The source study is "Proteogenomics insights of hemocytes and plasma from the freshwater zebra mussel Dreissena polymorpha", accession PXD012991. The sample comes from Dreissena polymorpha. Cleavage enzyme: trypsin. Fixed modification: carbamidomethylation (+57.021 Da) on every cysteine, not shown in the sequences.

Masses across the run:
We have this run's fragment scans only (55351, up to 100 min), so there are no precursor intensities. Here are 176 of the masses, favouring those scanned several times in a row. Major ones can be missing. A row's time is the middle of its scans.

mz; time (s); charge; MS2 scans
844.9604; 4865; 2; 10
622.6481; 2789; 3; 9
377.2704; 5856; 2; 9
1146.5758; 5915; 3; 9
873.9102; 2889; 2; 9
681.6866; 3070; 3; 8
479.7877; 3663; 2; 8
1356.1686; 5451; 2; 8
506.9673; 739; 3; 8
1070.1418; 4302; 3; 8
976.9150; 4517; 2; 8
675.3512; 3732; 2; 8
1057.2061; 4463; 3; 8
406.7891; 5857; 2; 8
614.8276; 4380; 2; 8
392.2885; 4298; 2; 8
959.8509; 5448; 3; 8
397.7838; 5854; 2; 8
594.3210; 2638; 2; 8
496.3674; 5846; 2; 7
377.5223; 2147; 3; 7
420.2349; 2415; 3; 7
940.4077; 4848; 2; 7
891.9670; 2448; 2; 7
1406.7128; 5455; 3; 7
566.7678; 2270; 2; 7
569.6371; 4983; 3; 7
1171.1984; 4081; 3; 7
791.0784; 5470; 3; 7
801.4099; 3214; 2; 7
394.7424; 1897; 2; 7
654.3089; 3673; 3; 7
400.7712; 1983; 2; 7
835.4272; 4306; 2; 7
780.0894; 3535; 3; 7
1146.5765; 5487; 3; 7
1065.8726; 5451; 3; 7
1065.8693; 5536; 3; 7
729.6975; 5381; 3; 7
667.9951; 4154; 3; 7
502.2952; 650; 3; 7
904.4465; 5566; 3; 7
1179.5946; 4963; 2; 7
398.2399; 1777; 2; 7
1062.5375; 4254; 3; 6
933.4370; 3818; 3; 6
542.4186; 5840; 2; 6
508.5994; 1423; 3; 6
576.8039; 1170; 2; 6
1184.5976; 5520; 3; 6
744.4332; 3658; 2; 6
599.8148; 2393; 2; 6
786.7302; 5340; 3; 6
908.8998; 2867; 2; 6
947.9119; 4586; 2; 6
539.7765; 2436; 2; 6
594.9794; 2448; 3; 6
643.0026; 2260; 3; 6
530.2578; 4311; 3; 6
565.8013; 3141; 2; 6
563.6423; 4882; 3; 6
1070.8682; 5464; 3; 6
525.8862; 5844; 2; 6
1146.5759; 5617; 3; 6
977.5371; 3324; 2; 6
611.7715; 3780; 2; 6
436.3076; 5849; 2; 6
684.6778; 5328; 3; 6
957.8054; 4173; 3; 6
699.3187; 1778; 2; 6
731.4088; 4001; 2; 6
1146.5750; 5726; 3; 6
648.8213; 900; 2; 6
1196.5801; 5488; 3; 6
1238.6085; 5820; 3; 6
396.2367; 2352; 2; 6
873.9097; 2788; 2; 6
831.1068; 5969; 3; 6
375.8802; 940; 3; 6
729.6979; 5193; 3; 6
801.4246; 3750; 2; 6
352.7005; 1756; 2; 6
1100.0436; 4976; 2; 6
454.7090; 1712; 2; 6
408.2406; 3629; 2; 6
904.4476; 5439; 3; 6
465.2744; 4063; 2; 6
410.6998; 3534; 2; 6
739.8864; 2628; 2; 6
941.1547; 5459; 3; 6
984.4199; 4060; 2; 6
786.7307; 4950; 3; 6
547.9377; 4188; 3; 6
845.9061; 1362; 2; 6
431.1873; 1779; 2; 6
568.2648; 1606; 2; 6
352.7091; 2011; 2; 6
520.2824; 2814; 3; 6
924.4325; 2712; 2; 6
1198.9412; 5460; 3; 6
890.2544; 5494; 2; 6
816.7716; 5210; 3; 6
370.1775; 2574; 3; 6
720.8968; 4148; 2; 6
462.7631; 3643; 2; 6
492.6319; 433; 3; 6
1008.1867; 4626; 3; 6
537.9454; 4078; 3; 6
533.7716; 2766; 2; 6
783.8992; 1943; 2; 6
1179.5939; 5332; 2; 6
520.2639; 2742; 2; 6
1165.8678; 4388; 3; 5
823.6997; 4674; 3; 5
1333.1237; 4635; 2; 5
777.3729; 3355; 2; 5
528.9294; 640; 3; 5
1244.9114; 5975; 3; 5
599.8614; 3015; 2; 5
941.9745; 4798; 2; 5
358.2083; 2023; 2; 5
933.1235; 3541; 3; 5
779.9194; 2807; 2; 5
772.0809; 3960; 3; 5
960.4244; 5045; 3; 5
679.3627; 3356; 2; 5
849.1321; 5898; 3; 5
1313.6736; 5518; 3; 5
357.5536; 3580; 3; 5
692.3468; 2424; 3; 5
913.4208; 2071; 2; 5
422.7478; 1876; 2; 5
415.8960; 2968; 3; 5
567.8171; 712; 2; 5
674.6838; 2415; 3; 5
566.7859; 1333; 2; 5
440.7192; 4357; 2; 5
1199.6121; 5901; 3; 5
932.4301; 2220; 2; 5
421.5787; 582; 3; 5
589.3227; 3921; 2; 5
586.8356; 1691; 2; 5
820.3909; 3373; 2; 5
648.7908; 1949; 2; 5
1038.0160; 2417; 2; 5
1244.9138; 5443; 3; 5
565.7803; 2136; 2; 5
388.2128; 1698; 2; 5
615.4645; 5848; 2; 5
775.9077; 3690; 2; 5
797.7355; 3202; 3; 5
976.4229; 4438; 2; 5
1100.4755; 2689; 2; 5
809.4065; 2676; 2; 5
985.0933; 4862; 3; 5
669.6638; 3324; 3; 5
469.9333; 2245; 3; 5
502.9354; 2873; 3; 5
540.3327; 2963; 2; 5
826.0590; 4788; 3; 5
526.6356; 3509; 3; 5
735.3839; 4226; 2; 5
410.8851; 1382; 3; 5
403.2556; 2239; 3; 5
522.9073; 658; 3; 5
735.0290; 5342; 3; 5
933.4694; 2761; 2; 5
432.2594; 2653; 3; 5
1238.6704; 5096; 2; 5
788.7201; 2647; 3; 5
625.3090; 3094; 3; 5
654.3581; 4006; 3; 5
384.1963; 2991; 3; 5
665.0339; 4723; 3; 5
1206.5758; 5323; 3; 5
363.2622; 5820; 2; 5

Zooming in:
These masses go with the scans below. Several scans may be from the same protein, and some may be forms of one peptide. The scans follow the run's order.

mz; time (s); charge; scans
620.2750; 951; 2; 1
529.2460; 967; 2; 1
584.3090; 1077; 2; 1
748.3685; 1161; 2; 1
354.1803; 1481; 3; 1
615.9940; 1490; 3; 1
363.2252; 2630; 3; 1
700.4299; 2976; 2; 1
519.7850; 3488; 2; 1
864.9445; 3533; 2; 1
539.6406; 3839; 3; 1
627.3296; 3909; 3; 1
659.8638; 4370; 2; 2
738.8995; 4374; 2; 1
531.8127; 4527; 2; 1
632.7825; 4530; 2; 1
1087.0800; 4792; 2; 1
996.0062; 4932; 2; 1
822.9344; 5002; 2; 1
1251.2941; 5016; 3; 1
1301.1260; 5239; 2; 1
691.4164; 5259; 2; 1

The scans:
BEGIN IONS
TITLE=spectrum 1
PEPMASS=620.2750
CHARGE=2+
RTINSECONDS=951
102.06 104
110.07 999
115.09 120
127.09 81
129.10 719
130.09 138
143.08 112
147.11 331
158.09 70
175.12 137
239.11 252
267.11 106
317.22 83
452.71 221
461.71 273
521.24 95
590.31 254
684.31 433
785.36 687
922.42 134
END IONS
Call: TSEHTYQMSR
Reliability: 99%
Source protein: Syntaxin-binding protein 1 (DPMN_179480, A0A9D4IMD6)
Labelled peaks: 102.06 -> Imm-E; 110.07 -> Imm-H; 158.09 -> y1-NH3; 175.12 -> y1; 239.11 -> internal HT; 267.11 -> internal EH; 452.71 -> y7-H2O(2+); 461.71 -> y7(2+); 521.24 -> y4; 684.31 -> y5; 785.36 -> y6; 922.42 -> y7

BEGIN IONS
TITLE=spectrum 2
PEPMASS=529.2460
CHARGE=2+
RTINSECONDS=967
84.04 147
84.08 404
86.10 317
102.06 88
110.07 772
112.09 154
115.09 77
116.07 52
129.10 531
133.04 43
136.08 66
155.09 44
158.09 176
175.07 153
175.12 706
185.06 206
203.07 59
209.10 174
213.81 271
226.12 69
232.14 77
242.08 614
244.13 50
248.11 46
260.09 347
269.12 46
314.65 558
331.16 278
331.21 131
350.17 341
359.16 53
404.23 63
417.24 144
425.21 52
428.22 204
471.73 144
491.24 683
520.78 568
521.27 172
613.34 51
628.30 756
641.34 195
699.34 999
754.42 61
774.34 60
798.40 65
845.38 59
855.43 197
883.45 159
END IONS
Call: DSGVAHCVGR
Reliability: 99%
Source protein: Uncharacterized protein (DPMN_118369, A0A9D4JLL8)
Labelled peaks: 110.07 -> Imm-H; 112.09 -> Imm-R-NH3; 133.04 -> Imm-C(cam); 158.09 -> y1-NH3; 175.07 -> a2; 175.12 -> y1; 185.06 -> b2-H2O; 203.07 -> b2; 209.10 -> internal AH; 226.12 -> internal SGV-H2O; 232.14 -> y2; 242.08 -> b3-H2O; 244.13 -> internal SGV; 260.09 -> b3; 314.65 -> y5(2+); 331.16 -> a4; 331.21 -> y3; 350.17 -> y6(2+); 359.16 -> b4; 428.22 -> y8(2+); 471.73 -> y9(2+); 491.24 -> y4; 628.30 -> y5; 699.34 -> y6; 798.40 -> y7; 855.43 -> y8

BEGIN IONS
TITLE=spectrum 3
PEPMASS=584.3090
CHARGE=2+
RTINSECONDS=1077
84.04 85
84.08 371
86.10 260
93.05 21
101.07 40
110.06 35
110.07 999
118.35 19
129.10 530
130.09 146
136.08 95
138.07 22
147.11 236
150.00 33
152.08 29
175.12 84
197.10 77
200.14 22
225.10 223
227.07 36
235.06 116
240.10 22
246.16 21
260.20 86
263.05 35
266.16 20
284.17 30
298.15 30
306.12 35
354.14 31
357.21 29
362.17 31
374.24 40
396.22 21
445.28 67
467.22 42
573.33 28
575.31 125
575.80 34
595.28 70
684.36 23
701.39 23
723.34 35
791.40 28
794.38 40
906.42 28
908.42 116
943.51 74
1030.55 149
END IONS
Call: HSEIQQANIK
Reliability: 99%
Source protein: Beta'-coat protein (DPMN_161735, A0A9D4IRD0)
Labelled peaks: 84.04 -> Imm-E-H2O; 84.08 -> Imm-K-NH3; 86.10 -> Imm-L/I; 101.07 -> Imm-Q; 110.07 -> Imm-H; 129.10 -> y1-H2O; 130.09 -> y1-NH3; 147.11 -> y1; 197.10 -> a2; 225.10 -> b2; 260.20 -> y2; 298.15 -> b5(2+); 354.14 -> b3; 357.21 -> y3-NH3; 362.17 -> b6(2+); 374.24 -> y3; 445.28 -> y4; 467.22 -> b4; 573.33 -> y5; 575.31 -> precursor-H2O(2+); 575.80 -> precursor-NH3(2+); 595.28 -> b5; 701.39 -> y6; 723.34 -> b6; 794.38 -> b7; 908.42 -> b8; 943.51 -> y8; 1030.55 -> y9

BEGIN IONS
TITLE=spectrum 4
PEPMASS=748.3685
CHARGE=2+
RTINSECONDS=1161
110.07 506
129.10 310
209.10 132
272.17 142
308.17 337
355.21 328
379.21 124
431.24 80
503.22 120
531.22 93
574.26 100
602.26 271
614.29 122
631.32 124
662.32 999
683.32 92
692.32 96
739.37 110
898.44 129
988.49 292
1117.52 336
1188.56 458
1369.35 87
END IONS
Call: LGHAENKDEMVPR
Reliability: 90%
Source protein: RCC1-like domain-containing protein (DPMN_157672, A0A9D4EIG8)
Labelled peaks: 110.07 -> Imm-H; 209.10 -> internal HA; 272.17 -> y2; 308.17 -> b3; 379.21 -> b4; 614.29 -> y5-NH3; 631.32 -> y5; 683.32 -> y12-NH3(2+); 739.37 -> precursor-H2O(2+); 988.49 -> y8; 1117.52 -> y9; 1188.56 -> y10

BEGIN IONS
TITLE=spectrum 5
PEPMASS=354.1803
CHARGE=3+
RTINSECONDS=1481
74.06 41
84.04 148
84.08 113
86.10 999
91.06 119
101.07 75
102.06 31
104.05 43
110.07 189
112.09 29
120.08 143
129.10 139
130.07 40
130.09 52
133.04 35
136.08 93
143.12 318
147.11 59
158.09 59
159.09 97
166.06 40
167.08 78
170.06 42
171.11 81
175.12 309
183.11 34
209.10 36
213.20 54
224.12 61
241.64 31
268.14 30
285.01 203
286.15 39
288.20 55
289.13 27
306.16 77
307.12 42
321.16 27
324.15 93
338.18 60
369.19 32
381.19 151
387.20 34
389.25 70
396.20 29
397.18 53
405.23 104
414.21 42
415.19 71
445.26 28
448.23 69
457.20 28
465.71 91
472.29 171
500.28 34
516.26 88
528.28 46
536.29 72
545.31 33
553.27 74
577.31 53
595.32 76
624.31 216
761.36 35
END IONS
Call: IWHANTYR
Reliability: 90%
Source protein: Beta'-coat protein (DPMN_161735, A0A9D4IRD0)
Labelled peaks: 74.06 -> Imm-T; 86.10 -> Imm-L/I; 110.07 -> Imm-H; 112.09 -> Imm-R-NH3; 136.08 -> Imm-Y; 158.09 -> y1-NH3; 159.09 -> Imm-W; 175.12 -> y1; 209.10 -> internal HA; 321.16 -> y2-NH3; 324.15 -> internal WH; 338.18 -> y2; 381.19 -> y6(2+); 465.71 -> y7-NH3(2+); 553.27 -> y4; 624.31 -> y5; 761.36 -> y6

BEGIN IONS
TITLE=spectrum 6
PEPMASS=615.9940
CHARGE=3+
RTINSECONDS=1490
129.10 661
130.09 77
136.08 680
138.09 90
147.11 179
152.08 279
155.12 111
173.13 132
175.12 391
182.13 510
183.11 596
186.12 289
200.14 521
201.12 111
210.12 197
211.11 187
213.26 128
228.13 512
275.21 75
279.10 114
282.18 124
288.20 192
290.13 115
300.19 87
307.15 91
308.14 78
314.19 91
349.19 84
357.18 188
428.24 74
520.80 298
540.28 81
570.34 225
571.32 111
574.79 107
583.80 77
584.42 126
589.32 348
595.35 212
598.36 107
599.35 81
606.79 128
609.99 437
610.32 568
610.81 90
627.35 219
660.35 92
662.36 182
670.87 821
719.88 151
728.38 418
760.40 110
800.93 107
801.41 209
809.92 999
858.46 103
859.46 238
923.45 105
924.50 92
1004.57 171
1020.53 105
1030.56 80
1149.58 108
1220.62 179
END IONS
Call: VQVSLVAEDSTKPHAHK
Reliability: 90%
Source protein: RHD domain-containing protein (DPMN_026816, A0A9D4LVX5)
Labelled peaks: 129.10 -> y1-H2O; 130.09 -> y1-NH3; 147.11 -> y1; 200.14 -> a2; 210.12 -> b2-H2O; 211.11 -> b2-NH3; 228.13 -> b2; 282.18 -> internal VSL-H2O; 300.19 -> internal VSL; 589.32 -> y5; 609.99 -> precursor-H2O(3+); 610.32 -> precursor-NH3(3+); 610.81 -> y11(2+); 660.35 -> y12(2+); 760.40 -> y14(2+); 800.93 -> y15-H2O(2+); 801.41 -> y15-NH3(2+); 809.92 -> y15(2+); 1020.53 -> y9; 1149.58 -> y10; 1220.62 -> y11

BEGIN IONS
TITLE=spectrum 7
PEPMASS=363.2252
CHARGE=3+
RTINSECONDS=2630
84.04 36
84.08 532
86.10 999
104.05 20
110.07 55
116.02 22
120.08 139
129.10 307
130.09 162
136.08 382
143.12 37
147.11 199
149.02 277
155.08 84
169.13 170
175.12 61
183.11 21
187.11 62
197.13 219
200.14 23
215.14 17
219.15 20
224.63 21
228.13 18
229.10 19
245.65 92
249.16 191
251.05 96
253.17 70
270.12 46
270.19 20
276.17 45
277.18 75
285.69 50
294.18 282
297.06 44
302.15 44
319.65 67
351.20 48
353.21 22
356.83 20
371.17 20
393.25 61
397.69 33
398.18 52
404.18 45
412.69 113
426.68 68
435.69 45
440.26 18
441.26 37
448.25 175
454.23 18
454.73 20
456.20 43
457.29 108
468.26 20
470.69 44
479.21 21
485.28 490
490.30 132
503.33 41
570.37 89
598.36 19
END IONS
Call: IRTNLPVFK
Reliability: 99%
Source protein: Sorting nexin-3 (DPMN_043234, A0A9D4D1Z1)
Labelled peaks: 84.08 -> Imm-K-NH3; 86.10 -> Imm-L/I; 120.08 -> Imm-F; 129.10 -> y1-H2O; 130.09 -> y1-NH3; 147.11 -> y1; 197.13 -> y3(2+); 200.14 -> internal NL-CO; 228.13 -> internal NL; 245.65 -> y4(2+); 253.17 -> b2-NH3; 270.19 -> b2; 276.17 -> y2-H2O; 294.18 -> y2; 393.25 -> y3; 457.29 -> a4; 468.26 -> b4-NH3; 485.28 -> b4; 490.30 -> y4; 570.37 -> a5; 598.36 -> b5

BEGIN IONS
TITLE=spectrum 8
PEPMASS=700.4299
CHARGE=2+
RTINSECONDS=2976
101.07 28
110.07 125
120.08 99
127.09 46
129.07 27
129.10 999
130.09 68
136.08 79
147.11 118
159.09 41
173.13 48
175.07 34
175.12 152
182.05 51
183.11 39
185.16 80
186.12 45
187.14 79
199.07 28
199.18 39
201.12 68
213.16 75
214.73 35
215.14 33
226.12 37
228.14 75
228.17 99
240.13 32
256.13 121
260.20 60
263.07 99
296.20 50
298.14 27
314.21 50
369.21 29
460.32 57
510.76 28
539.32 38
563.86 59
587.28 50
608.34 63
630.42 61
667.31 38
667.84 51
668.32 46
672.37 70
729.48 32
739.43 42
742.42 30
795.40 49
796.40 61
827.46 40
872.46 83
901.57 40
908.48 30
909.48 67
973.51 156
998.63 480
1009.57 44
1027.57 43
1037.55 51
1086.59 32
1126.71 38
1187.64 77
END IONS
Call: SSVKPTAVGISLIK
Reliability: 99%
Source protein: Glycerol-3-phosphate dehydrogenase [NAD(+)] (DPMN_078479, A0A9D4BQ97)
Labelled peaks: 129.10 -> y1-H2O; 130.09 -> y1-NH3; 147.11 -> y1; 175.07 -> b2; 228.14 -> internal AVG; 256.13 -> b3-H2O; 260.20 -> y2; 369.21 -> internal PTAV; 460.32 -> y4; 539.32 -> internal PTAVGI; 563.86 -> y11(2+); 630.42 -> y6; 729.48 -> y7; 827.46 -> b9; 901.57 -> y9; 998.63 -> y10; 1009.57 -> b11-H2O; 1027.57 -> b11; 1126.71 -> y11
Probably co-isolated: IVTITGNPTNITR (2+), giving 175.12 -> y1; 213.16 -> b2; 314.21 -> b3; 872.46 -> y8; 973.51 -> y9; 1086.59 -> y10; 1187.64 -> y11

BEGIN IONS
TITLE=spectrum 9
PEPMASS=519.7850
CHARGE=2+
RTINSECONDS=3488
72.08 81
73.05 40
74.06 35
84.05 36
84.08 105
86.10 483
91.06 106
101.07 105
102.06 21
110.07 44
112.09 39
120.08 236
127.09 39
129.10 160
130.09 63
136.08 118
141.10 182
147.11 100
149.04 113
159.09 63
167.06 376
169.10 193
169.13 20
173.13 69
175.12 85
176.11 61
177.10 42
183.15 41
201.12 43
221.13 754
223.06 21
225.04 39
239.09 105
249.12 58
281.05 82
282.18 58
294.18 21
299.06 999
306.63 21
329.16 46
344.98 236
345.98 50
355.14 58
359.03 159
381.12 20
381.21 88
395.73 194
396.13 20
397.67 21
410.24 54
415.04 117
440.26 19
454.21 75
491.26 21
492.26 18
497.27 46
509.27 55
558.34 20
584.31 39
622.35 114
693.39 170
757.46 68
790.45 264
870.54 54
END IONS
Call: TFPAIQSFK
Reliability: 99%
Source protein: Sulfide:quinone oxidoreductase, mitochondrial (DPMN_095650, A0A9D4L8D2)
Labelled peaks: 74.06 -> a1; 84.05 -> Imm-Q-NH3; 84.08 -> Imm-K-NH3; 86.10 -> Imm-L/I; 101.07 -> Imm-Q; 120.08 -> Imm-F; 129.10 -> y1-H2O; 130.09 -> y1-NH3; 147.11 -> y1; 221.13 -> a2; 249.12 -> b2; 282.18 -> internal PAI; 294.18 -> y2; 381.21 -> y3; 395.73 -> y7(2+); 410.24 -> internal PAIQ; 491.26 -> y4-H2O; 497.27 -> internal PAIQS; 509.27 -> y4; 622.35 -> y5; 693.39 -> y6; 790.45 -> y7

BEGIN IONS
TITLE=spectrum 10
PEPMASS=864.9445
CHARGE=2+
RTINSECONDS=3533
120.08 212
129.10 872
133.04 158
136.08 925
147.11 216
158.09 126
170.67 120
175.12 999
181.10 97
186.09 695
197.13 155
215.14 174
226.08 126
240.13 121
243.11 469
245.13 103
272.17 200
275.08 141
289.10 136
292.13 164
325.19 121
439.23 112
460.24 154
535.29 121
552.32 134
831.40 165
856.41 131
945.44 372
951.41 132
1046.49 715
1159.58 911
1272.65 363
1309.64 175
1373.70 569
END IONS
Call: NAGLTILTNANVNEER
Reliability: 99%
Source protein: Uncharacterized protein (DPMN_189342, A0A9D4I9E0)
Labelled peaks: 158.09 -> a2; 175.12 -> y1; 186.09 -> b2; 197.13 -> internal LT-H2O; 215.14 -> internal LT; 226.08 -> b3-NH3; 243.11 -> b3; 439.23 -> b5-H2O; 831.40 -> y7; 945.44 -> y8; 1046.49 -> y9; 1159.58 -> y10; 1272.65 -> y11; 1373.70 -> y12

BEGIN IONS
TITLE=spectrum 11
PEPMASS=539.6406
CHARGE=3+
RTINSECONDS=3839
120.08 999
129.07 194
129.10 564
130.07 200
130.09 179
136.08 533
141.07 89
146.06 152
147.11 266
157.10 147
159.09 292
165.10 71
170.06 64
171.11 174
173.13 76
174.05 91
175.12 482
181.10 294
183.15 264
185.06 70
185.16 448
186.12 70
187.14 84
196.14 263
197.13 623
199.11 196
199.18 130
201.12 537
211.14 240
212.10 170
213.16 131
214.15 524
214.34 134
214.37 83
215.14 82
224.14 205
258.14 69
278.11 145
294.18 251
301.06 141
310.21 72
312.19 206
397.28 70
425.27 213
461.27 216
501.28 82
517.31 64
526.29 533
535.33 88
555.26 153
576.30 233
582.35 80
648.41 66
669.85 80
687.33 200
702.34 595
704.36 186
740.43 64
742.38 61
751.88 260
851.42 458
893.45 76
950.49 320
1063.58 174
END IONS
Call: QLPTLIVFQDGKEK at M+1
Reliability: 99%
Source protein: Thioredoxin domain-containing protein (DPMN_033981, A0A9D4M9B7)
Labelled peaks: 120.08 -> Imm-F; 129.10 -> y1-H2O; 130.09 -> y1-NH3; 147.11 -> y1; 214.15 -> a2; 224.14 -> b2-H2O; 258.14 -> y2-H2O; 294.18 -> internal LPT-H2O; 312.19 -> internal LPT; 425.27 -> internal LPTL; 461.27 -> y4; 535.33 -> b5-H2O; 576.30 -> y5; 648.41 -> b6-H2O; 687.33 -> y6-NH3; 704.36 -> y6; 851.42 -> y7; 950.49 -> y8; 1063.58 -> y9

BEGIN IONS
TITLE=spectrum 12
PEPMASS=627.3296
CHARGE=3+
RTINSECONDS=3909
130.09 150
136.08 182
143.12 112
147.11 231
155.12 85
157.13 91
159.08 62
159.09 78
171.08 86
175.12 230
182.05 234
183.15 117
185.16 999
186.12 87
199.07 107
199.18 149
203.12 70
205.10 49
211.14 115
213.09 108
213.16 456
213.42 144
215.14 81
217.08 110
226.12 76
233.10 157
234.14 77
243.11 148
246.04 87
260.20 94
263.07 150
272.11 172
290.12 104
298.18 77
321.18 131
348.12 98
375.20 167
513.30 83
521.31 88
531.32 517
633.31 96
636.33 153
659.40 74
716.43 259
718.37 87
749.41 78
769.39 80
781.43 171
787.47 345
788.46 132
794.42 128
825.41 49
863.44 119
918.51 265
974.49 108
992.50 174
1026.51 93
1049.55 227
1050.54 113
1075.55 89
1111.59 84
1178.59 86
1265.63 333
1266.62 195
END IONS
Call: IVMTGISEMMAGKPLSSK
Reliability: 99%
Source protein: Sulfide:quinone oxidoreductase, mitochondrial (DPMN_095650, A0A9D4L8D2)
Labelled peaks: 130.09 -> y1-NH3; 147.11 -> y1; 159.08 -> internal TG; 183.15 -> internal PL-CO; 185.16 -> a2; 186.12 -> internal GK; 199.07 -> internal SE-H2O; 205.10 -> internal MT-CO; 211.14 -> internal PL; 213.16 -> b2; 217.08 -> internal SE; 233.10 -> internal MT; 234.14 -> y2; 272.11 -> internal MTG-H2O; 290.12 -> internal MTG; 298.18 -> internal PLS; 321.18 -> y3; 348.12 -> internal SEM; 513.30 -> y5-H2O; 531.32 -> y5; 633.31 -> y12(2+); 659.40 -> y6; 716.43 -> y7; 718.37 -> y14(2+); 787.47 -> y8; 825.41 -> y16-H2O(2+); 918.51 -> y9; 1049.55 -> y10; 1178.59 -> y11; 1265.63 -> y12

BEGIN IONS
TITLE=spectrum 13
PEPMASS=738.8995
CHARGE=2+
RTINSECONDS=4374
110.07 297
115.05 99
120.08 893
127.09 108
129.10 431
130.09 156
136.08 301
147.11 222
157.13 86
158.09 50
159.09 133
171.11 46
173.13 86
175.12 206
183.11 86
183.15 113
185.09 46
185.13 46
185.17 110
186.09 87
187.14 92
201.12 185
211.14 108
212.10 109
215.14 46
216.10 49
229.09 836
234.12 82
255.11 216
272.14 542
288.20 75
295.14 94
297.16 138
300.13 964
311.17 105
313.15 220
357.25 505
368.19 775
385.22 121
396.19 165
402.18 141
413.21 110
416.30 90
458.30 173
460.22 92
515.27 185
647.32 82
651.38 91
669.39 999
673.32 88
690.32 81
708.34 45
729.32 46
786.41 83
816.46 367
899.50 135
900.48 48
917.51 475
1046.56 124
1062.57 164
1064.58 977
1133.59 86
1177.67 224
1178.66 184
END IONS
Call: GGNAIFTFPNTPIK
Reliability: 99%
Source protein: Sulfide:quinone oxidoreductase, mitochondrial (DPMN_095650, A0A9D4L8D2)
Labelled peaks: 115.05 -> b2; 120.08 -> Imm-F; 129.10 -> y1-H2O; 130.09 -> y1-NH3; 147.11 -> y1; 157.13 -> internal AI-CO; 158.09 -> internal NA-CO; 183.15 -> internal PI-CO; 185.13 -> internal AI; 186.09 -> internal NA; 211.14 -> internal PI; 212.10 -> internal PN; 216.10 -> internal NT; 229.09 -> b3; 272.14 -> a4; 295.14 -> internal PNT-H2O; 300.13 -> b4; 313.15 -> internal PNT; 357.25 -> y3; 385.22 -> a5; 396.19 -> b5-NH3; 413.21 -> b5; 458.30 -> y4; 460.22 -> internal TFPN; 651.38 -> y6-H2O; 669.39 -> y6; 816.46 -> y7; 899.50 -> y8-H2O; 900.48 -> y8-NH3; 917.51 -> y8; 1046.56 -> y9-H2O; 1064.58 -> y9; 1177.67 -> y10

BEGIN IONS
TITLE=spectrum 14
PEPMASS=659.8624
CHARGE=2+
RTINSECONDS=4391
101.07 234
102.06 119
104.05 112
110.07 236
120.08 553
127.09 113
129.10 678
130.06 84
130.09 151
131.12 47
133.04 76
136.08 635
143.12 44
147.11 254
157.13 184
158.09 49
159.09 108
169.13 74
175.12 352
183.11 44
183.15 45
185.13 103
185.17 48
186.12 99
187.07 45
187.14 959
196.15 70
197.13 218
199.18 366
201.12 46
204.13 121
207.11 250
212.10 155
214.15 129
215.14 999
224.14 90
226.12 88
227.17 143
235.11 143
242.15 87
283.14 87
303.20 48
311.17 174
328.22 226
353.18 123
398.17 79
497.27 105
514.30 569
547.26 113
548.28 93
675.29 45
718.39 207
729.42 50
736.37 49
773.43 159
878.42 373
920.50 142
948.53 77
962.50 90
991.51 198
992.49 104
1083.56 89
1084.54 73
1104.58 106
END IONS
Call: TLLICGFPNVGK
Reliability: 99%
Source protein: Nucleolar GTP-binding protein 1 (DPMN_080227, A0A9D3YR05)
Labelled peaks: 120.08 -> Imm-F; 129.10 -> y1-H2O; 130.09 -> y1-NH3; 133.04 -> Imm-C(cam); 147.11 -> y1; 186.12 -> y2-H2O; 187.14 -> a2; 197.13 -> b2-H2O; 199.18 -> internal LL-CO; 204.13 -> y2; 212.10 -> internal PN; 215.14 -> b2; 227.17 -> internal LL; 303.20 -> y3; 311.17 -> internal PNV; 328.22 -> b3; 497.27 -> y5-NH3; 514.30 -> y5; 718.39 -> y7; 878.42 -> y8; 991.51 -> y9; 1104.58 -> y10

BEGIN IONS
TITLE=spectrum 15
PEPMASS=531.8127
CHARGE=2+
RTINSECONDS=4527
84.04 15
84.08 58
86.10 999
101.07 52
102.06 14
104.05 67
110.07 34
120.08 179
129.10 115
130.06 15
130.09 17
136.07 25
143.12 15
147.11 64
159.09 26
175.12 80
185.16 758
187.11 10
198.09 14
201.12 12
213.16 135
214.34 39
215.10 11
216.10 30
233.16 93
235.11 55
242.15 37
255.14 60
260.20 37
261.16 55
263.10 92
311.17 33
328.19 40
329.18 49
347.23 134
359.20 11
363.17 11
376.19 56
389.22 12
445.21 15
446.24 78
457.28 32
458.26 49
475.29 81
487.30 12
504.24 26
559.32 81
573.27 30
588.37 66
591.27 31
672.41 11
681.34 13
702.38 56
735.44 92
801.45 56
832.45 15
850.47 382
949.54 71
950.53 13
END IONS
Call: LVDFLQSLK
Reliability: 99%
Source protein: AB hydrolase-1 domain-containing protein (DPMN_151802, A0A9D4FJ73)
Labelled peaks: 84.04 -> Imm-Q-NH3; 84.08 -> Imm-K-NH3; 86.10 -> Imm-L/I; 101.07 -> Imm-Q; 120.08 -> Imm-F; 129.10 -> y1-H2O; 130.09 -> y1-NH3; 147.11 -> y1; 185.16 -> a2; 187.11 -> internal VD-CO; 198.09 -> internal QS-H2O; 201.12 -> internal SL; 213.16 -> b2; 215.10 -> internal VD; 216.10 -> internal QS; 233.16 -> internal FL-CO; 235.11 -> internal DF-CO; 242.15 -> internal LQ; 260.20 -> y2; 261.16 -> internal FL; 263.10 -> internal DF; 328.19 -> b3; 329.18 -> internal LQS; 347.23 -> y3; 376.19 -> internal DFL; 389.22 -> internal FLQ; 457.28 -> y4-H2O; 458.26 -> y4-NH3; 475.29 -> y4; 504.24 -> internal DFLQ; 588.37 -> y5; 735.44 -> y6; 832.45 -> y7-H2O; 850.47 -> y7; 949.54 -> y8

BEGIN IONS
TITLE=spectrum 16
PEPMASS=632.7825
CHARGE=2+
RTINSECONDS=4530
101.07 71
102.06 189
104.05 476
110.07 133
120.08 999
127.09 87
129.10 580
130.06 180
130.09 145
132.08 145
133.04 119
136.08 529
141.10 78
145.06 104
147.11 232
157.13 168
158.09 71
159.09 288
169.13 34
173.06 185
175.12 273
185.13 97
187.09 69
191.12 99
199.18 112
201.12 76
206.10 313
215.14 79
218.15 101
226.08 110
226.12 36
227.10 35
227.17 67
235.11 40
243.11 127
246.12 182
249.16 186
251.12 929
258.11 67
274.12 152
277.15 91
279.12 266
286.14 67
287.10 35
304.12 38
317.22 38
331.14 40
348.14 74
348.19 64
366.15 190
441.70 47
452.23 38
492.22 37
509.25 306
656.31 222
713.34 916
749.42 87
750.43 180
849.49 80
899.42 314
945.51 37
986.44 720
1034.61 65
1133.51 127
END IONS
Call: MFSWGFGGYGR
Reliability: 99%
Source protein: RCC1-like domain-containing protein (DPMN_157672, A0A9D4EIG8)
Labelled peaks: 104.05 -> Imm-M; 120.08 -> Imm-F; 136.08 -> Imm-Y; 158.09 -> y1-NH3; 159.09 -> Imm-W; 175.12 -> y1; 235.11 -> internal FS; 246.12 -> internal SW-CO; 251.12 -> a2; 274.12 -> internal SW; 279.12 -> b2; 331.14 -> internal SWG; 348.14 -> b3-H2O; 366.15 -> b3; 441.70 -> y8-NH3(2+); 452.23 -> y4; 492.22 -> y5-NH3; 509.25 -> y5; 656.31 -> y6; 713.34 -> y7; 899.42 -> y8; 986.44 -> y9; 1133.51 -> y10

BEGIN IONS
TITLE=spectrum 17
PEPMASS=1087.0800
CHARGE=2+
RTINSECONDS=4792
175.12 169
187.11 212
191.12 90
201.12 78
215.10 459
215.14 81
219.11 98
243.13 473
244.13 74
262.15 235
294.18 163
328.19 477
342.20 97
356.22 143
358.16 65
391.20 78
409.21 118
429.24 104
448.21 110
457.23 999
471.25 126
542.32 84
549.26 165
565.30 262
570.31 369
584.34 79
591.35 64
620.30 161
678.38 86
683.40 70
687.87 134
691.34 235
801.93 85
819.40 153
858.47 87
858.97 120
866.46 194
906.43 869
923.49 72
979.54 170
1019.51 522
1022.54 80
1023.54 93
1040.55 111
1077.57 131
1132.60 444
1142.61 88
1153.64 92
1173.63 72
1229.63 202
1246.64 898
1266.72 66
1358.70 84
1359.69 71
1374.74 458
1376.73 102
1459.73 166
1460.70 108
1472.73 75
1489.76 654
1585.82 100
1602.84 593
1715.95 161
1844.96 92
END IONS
Call: none found

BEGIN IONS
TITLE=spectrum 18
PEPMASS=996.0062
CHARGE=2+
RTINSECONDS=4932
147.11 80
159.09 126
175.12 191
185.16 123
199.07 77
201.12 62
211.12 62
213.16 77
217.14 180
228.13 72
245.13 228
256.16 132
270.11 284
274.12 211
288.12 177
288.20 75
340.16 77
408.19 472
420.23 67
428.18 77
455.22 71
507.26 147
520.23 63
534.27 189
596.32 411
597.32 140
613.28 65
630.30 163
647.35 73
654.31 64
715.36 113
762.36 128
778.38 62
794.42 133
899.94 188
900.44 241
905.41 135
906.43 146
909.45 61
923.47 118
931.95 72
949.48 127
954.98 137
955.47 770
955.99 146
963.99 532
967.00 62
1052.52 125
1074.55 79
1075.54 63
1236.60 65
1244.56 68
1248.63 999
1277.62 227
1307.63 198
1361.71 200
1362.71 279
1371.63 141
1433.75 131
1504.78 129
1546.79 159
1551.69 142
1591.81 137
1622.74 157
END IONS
Call: ICK(carb)GQLPVEEFINCLK
Reliability: 90%
Source protein: Glycerol-3-phosphate dehydrogenase [NAD(+)] (DPMN_078479, A0A9D4BQ97)
Labelled peaks: 147.11 -> y1; 274.12 -> b2; 420.23 -> y3; 534.27 -> y4; 613.28 -> b5-NH3; 630.30 -> b5; 647.35 -> y5; 715.36 -> internal PVEEFI; 794.42 -> y6; 906.43 -> y7-NH3; 923.47 -> y7; 1052.52 -> y8; 1248.63 -> y10; 1361.71 -> y11; 1362.71 -> y11 M+1; 1546.79 -> y13

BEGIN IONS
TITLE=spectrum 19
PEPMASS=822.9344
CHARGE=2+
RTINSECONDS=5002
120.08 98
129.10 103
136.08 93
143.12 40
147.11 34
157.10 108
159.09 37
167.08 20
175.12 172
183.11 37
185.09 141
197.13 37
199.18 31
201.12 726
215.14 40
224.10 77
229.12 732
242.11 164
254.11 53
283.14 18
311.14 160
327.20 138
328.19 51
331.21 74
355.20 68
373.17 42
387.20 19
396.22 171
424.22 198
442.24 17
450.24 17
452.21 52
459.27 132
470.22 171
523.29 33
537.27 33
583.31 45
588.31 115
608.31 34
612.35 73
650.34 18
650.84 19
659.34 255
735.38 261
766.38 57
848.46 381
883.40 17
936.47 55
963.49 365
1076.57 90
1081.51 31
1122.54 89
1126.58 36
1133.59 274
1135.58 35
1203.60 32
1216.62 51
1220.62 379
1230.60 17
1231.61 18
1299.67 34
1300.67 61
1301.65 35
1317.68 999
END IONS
Call: DLVPSGLDLFEQGVR
Reliability: 99%
Source protein: Sulfide:quinone oxidoreductase, mitochondrial (DPMN_095650, A0A9D4L8D2)
Labelled peaks: 120.08 -> Imm-F; 129.10 -> internal GV-CO; 157.10 -> internal GV; 167.08 -> internal PS-H2O; 175.12 -> y1; 185.09 -> internal PS; 197.13 -> internal VP; 201.12 -> a2; 224.10 -> internal PSG-H2O; 229.12 -> b2; 242.11 -> internal PSG; 328.19 -> b3; 331.21 -> y3; 355.20 -> internal PSGL; 373.17 -> internal SGLD; 442.24 -> y4-NH3; 459.27 -> y4; 470.22 -> internal PSGLD; 583.31 -> internal PSGLDL; 588.31 -> y5; 650.34 -> y12-H2O(2+); 650.84 -> y12-NH3(2+); 659.34 -> y12(2+); 735.38 -> y6; 848.46 -> y7; 963.49 -> y8; 1076.57 -> y9; 1133.59 -> y10; 1203.60 -> y11-NH3; 1220.62 -> y11; 1299.67 -> y12-H2O; 1317.68 -> y12

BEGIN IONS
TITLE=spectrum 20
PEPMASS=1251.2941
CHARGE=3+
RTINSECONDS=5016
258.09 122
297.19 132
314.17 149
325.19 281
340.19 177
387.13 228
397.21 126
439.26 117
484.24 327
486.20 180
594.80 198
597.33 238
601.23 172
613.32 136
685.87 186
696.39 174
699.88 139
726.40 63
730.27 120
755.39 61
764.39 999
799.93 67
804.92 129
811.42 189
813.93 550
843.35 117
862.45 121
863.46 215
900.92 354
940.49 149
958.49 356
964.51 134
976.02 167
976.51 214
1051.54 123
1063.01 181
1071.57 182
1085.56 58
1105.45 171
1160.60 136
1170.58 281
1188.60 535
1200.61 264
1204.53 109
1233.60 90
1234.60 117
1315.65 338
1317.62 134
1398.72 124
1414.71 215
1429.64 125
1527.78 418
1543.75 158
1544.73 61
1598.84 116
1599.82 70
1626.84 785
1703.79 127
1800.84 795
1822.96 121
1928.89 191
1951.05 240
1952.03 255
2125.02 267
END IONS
Call: none found

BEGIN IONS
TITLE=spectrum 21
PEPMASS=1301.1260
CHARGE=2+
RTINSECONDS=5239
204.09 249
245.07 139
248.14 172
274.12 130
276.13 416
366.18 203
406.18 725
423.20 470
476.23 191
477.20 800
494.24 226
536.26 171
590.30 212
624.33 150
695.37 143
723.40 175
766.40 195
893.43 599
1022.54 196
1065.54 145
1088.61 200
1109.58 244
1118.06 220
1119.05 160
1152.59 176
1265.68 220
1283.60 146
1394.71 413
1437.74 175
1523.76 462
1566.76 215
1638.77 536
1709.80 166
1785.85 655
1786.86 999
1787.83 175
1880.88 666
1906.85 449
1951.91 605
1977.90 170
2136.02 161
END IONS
Call: no confident match

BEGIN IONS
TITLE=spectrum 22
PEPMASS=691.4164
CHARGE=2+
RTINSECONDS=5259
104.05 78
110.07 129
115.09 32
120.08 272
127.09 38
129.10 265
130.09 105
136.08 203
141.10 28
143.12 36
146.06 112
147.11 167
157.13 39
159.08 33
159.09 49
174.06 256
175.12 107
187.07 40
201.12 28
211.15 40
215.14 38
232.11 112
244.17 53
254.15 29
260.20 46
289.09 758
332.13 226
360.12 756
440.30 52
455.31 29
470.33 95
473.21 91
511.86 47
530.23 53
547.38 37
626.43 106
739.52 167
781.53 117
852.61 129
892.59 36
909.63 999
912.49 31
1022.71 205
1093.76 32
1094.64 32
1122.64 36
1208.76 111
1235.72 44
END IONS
Call: (ac)-MDAIGLLRPLLK
Reliability: 99%
Source protein: Thioredoxin domain-containing protein (DPMN_033981, A0A9D4M9B7)
Labelled peaks: 104.05 -> Imm-M; 129.10 -> y1-H2O; 130.09 -> y1-NH3; 146.06 -> a1; 147.11 -> y1; 159.08 -> internal DA-CO; 174.06 -> b1; 187.07 -> internal DA; 211.15 -> internal PL; 260.20 -> y2; 289.09 -> b2; 332.13 -> a3; 360.12 -> b3; 440.30 -> internal GLLR; 455.31 -> y8(2+); 470.33 -> y4; 473.21 -> b4; 511.86 -> y9(2+); 530.23 -> b5; 547.38 -> y10(2+); 626.43 -> y5; 739.52 -> y6; 852.61 -> y7; 892.59 -> y8-NH3; 909.63 -> y8; 912.49 -> b8; 1022.71 -> y9; 1093.76 -> y10; 1094.64 -> a10; 1122.64 -> b10; 1208.76 -> y11; 1235.72 -> b11

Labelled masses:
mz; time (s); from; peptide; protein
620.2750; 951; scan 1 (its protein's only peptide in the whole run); TSEHTYQMSR; Syntaxin-binding protein 1 (A0A9D4IMD6) (rests on one peptide)
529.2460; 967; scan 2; DSGVAHCVGR; Uncharacterized protein (A0A9D4JLL8)
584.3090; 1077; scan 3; HSEIQQANIK; Beta'-coat protein (A0A9D4IRD0)
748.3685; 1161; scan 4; LGHAENKDEMVPR; RCC1-like domain-containing protein (A0A9D4EIG8)
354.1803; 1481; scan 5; IWHANTYR; Beta'-coat protein (A0A9D4IRD0)
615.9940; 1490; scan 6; VQVSLVAEDSTKPHAHK; RHD domain-containing protein (A0A9D4LVX5)
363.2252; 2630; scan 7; IRTNLPVFK; Sorting nexin-3 (A0A9D4D1Z1)
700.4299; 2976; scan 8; SSVKPTAVGISLIK; Glycerol-3-phosphate dehydrogenase [NAD(+)] (A0A9D4BQ97)
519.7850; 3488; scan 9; TFPAIQSFK; Sulfide:quinone oxidoreductase, mitochondrial (A0A9D4L8D2)
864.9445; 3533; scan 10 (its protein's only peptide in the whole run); NAGLTILTNANVNEER; Uncharacterized protein (A0A9D4I9E0) (rests on one peptide)
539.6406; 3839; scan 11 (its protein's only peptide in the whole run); QLPTLIVFQDGKEK at M+1; Thioredoxin domain-containing protein (A0A9D4M9B7) (rests on one peptide)
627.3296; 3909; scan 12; IVMTGISEMMAGKPLSSK; Sulfide:quinone oxidoreductase, mitochondrial (A0A9D4L8D2)
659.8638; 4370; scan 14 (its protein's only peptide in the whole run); TLLICGFPNVGK; Nucleolar GTP-binding protein 1 (A0A9D3YR05) (rests on one peptide)
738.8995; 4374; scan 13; GGNAIFTFPNTPIK; Sulfide:quinone oxidoreductase, mitochondrial (A0A9D4L8D2)
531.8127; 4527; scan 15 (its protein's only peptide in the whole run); LVDFLQSLK; AB hydrolase-1 domain-containing protein (A0A9D4FJ73) (rests on one peptide)
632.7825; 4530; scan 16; MFSWGFGGYGR; RCC1-like domain-containing protein (A0A9D4EIG8)
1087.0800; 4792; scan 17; unknown; -
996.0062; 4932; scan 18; ICK(carb)GQLPVEEFINCLK; Glycerol-3-phosphate dehydrogenase [NAD(+)] (A0A9D4BQ97)
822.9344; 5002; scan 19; DLVPSGLDLFEQGVR; Sulfide:quinone oxidoreductase, mitochondrial (A0A9D4L8D2)
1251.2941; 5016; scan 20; unknown; -
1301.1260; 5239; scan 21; unknown; -
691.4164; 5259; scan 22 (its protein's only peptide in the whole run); (ac)-MDAIGLLRPLLK; Thioredoxin domain-containing protein (A0A9D4M9B7) (rests on one peptide)

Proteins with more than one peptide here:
- Scans 3 and 5: 2 peptides of Beta'-coat protein (DPMN_161735, A0A9D4IRD0). These scans cover residues 11-18 and 75-84 of its 314 residues.
- Scans 4 and 16: 2 peptides of RCC1-like domain-containing protein (DPMN_157672, A0A9D4EIG8). These scans cover residues 312-335 of its 481 residues.
- Scans 8 and 18: 2 peptides of Glycerol-3-phosphate dehydrogenase [NAD(+)] (DPMN_078479, A0A9D4BQ97). These scans cover residues 108-121 and 329-344 of its 350 residues.
- Scans 9, 12, 13 and 19: 4 peptides of Sulfide:quinone oxidoreductase, mitochondrial (DPMN_095650, A0A9D4L8D2). These scans cover residues 89-103, 163-185 and 342-359 of its 438 residues.
- Scans 11 and 22: 2 peptides of Thioredoxin domain-containing protein (DPMN_033981, A0A9D4M9B7). These scans cover residues 1-12 and 212-225 of its 279 residues.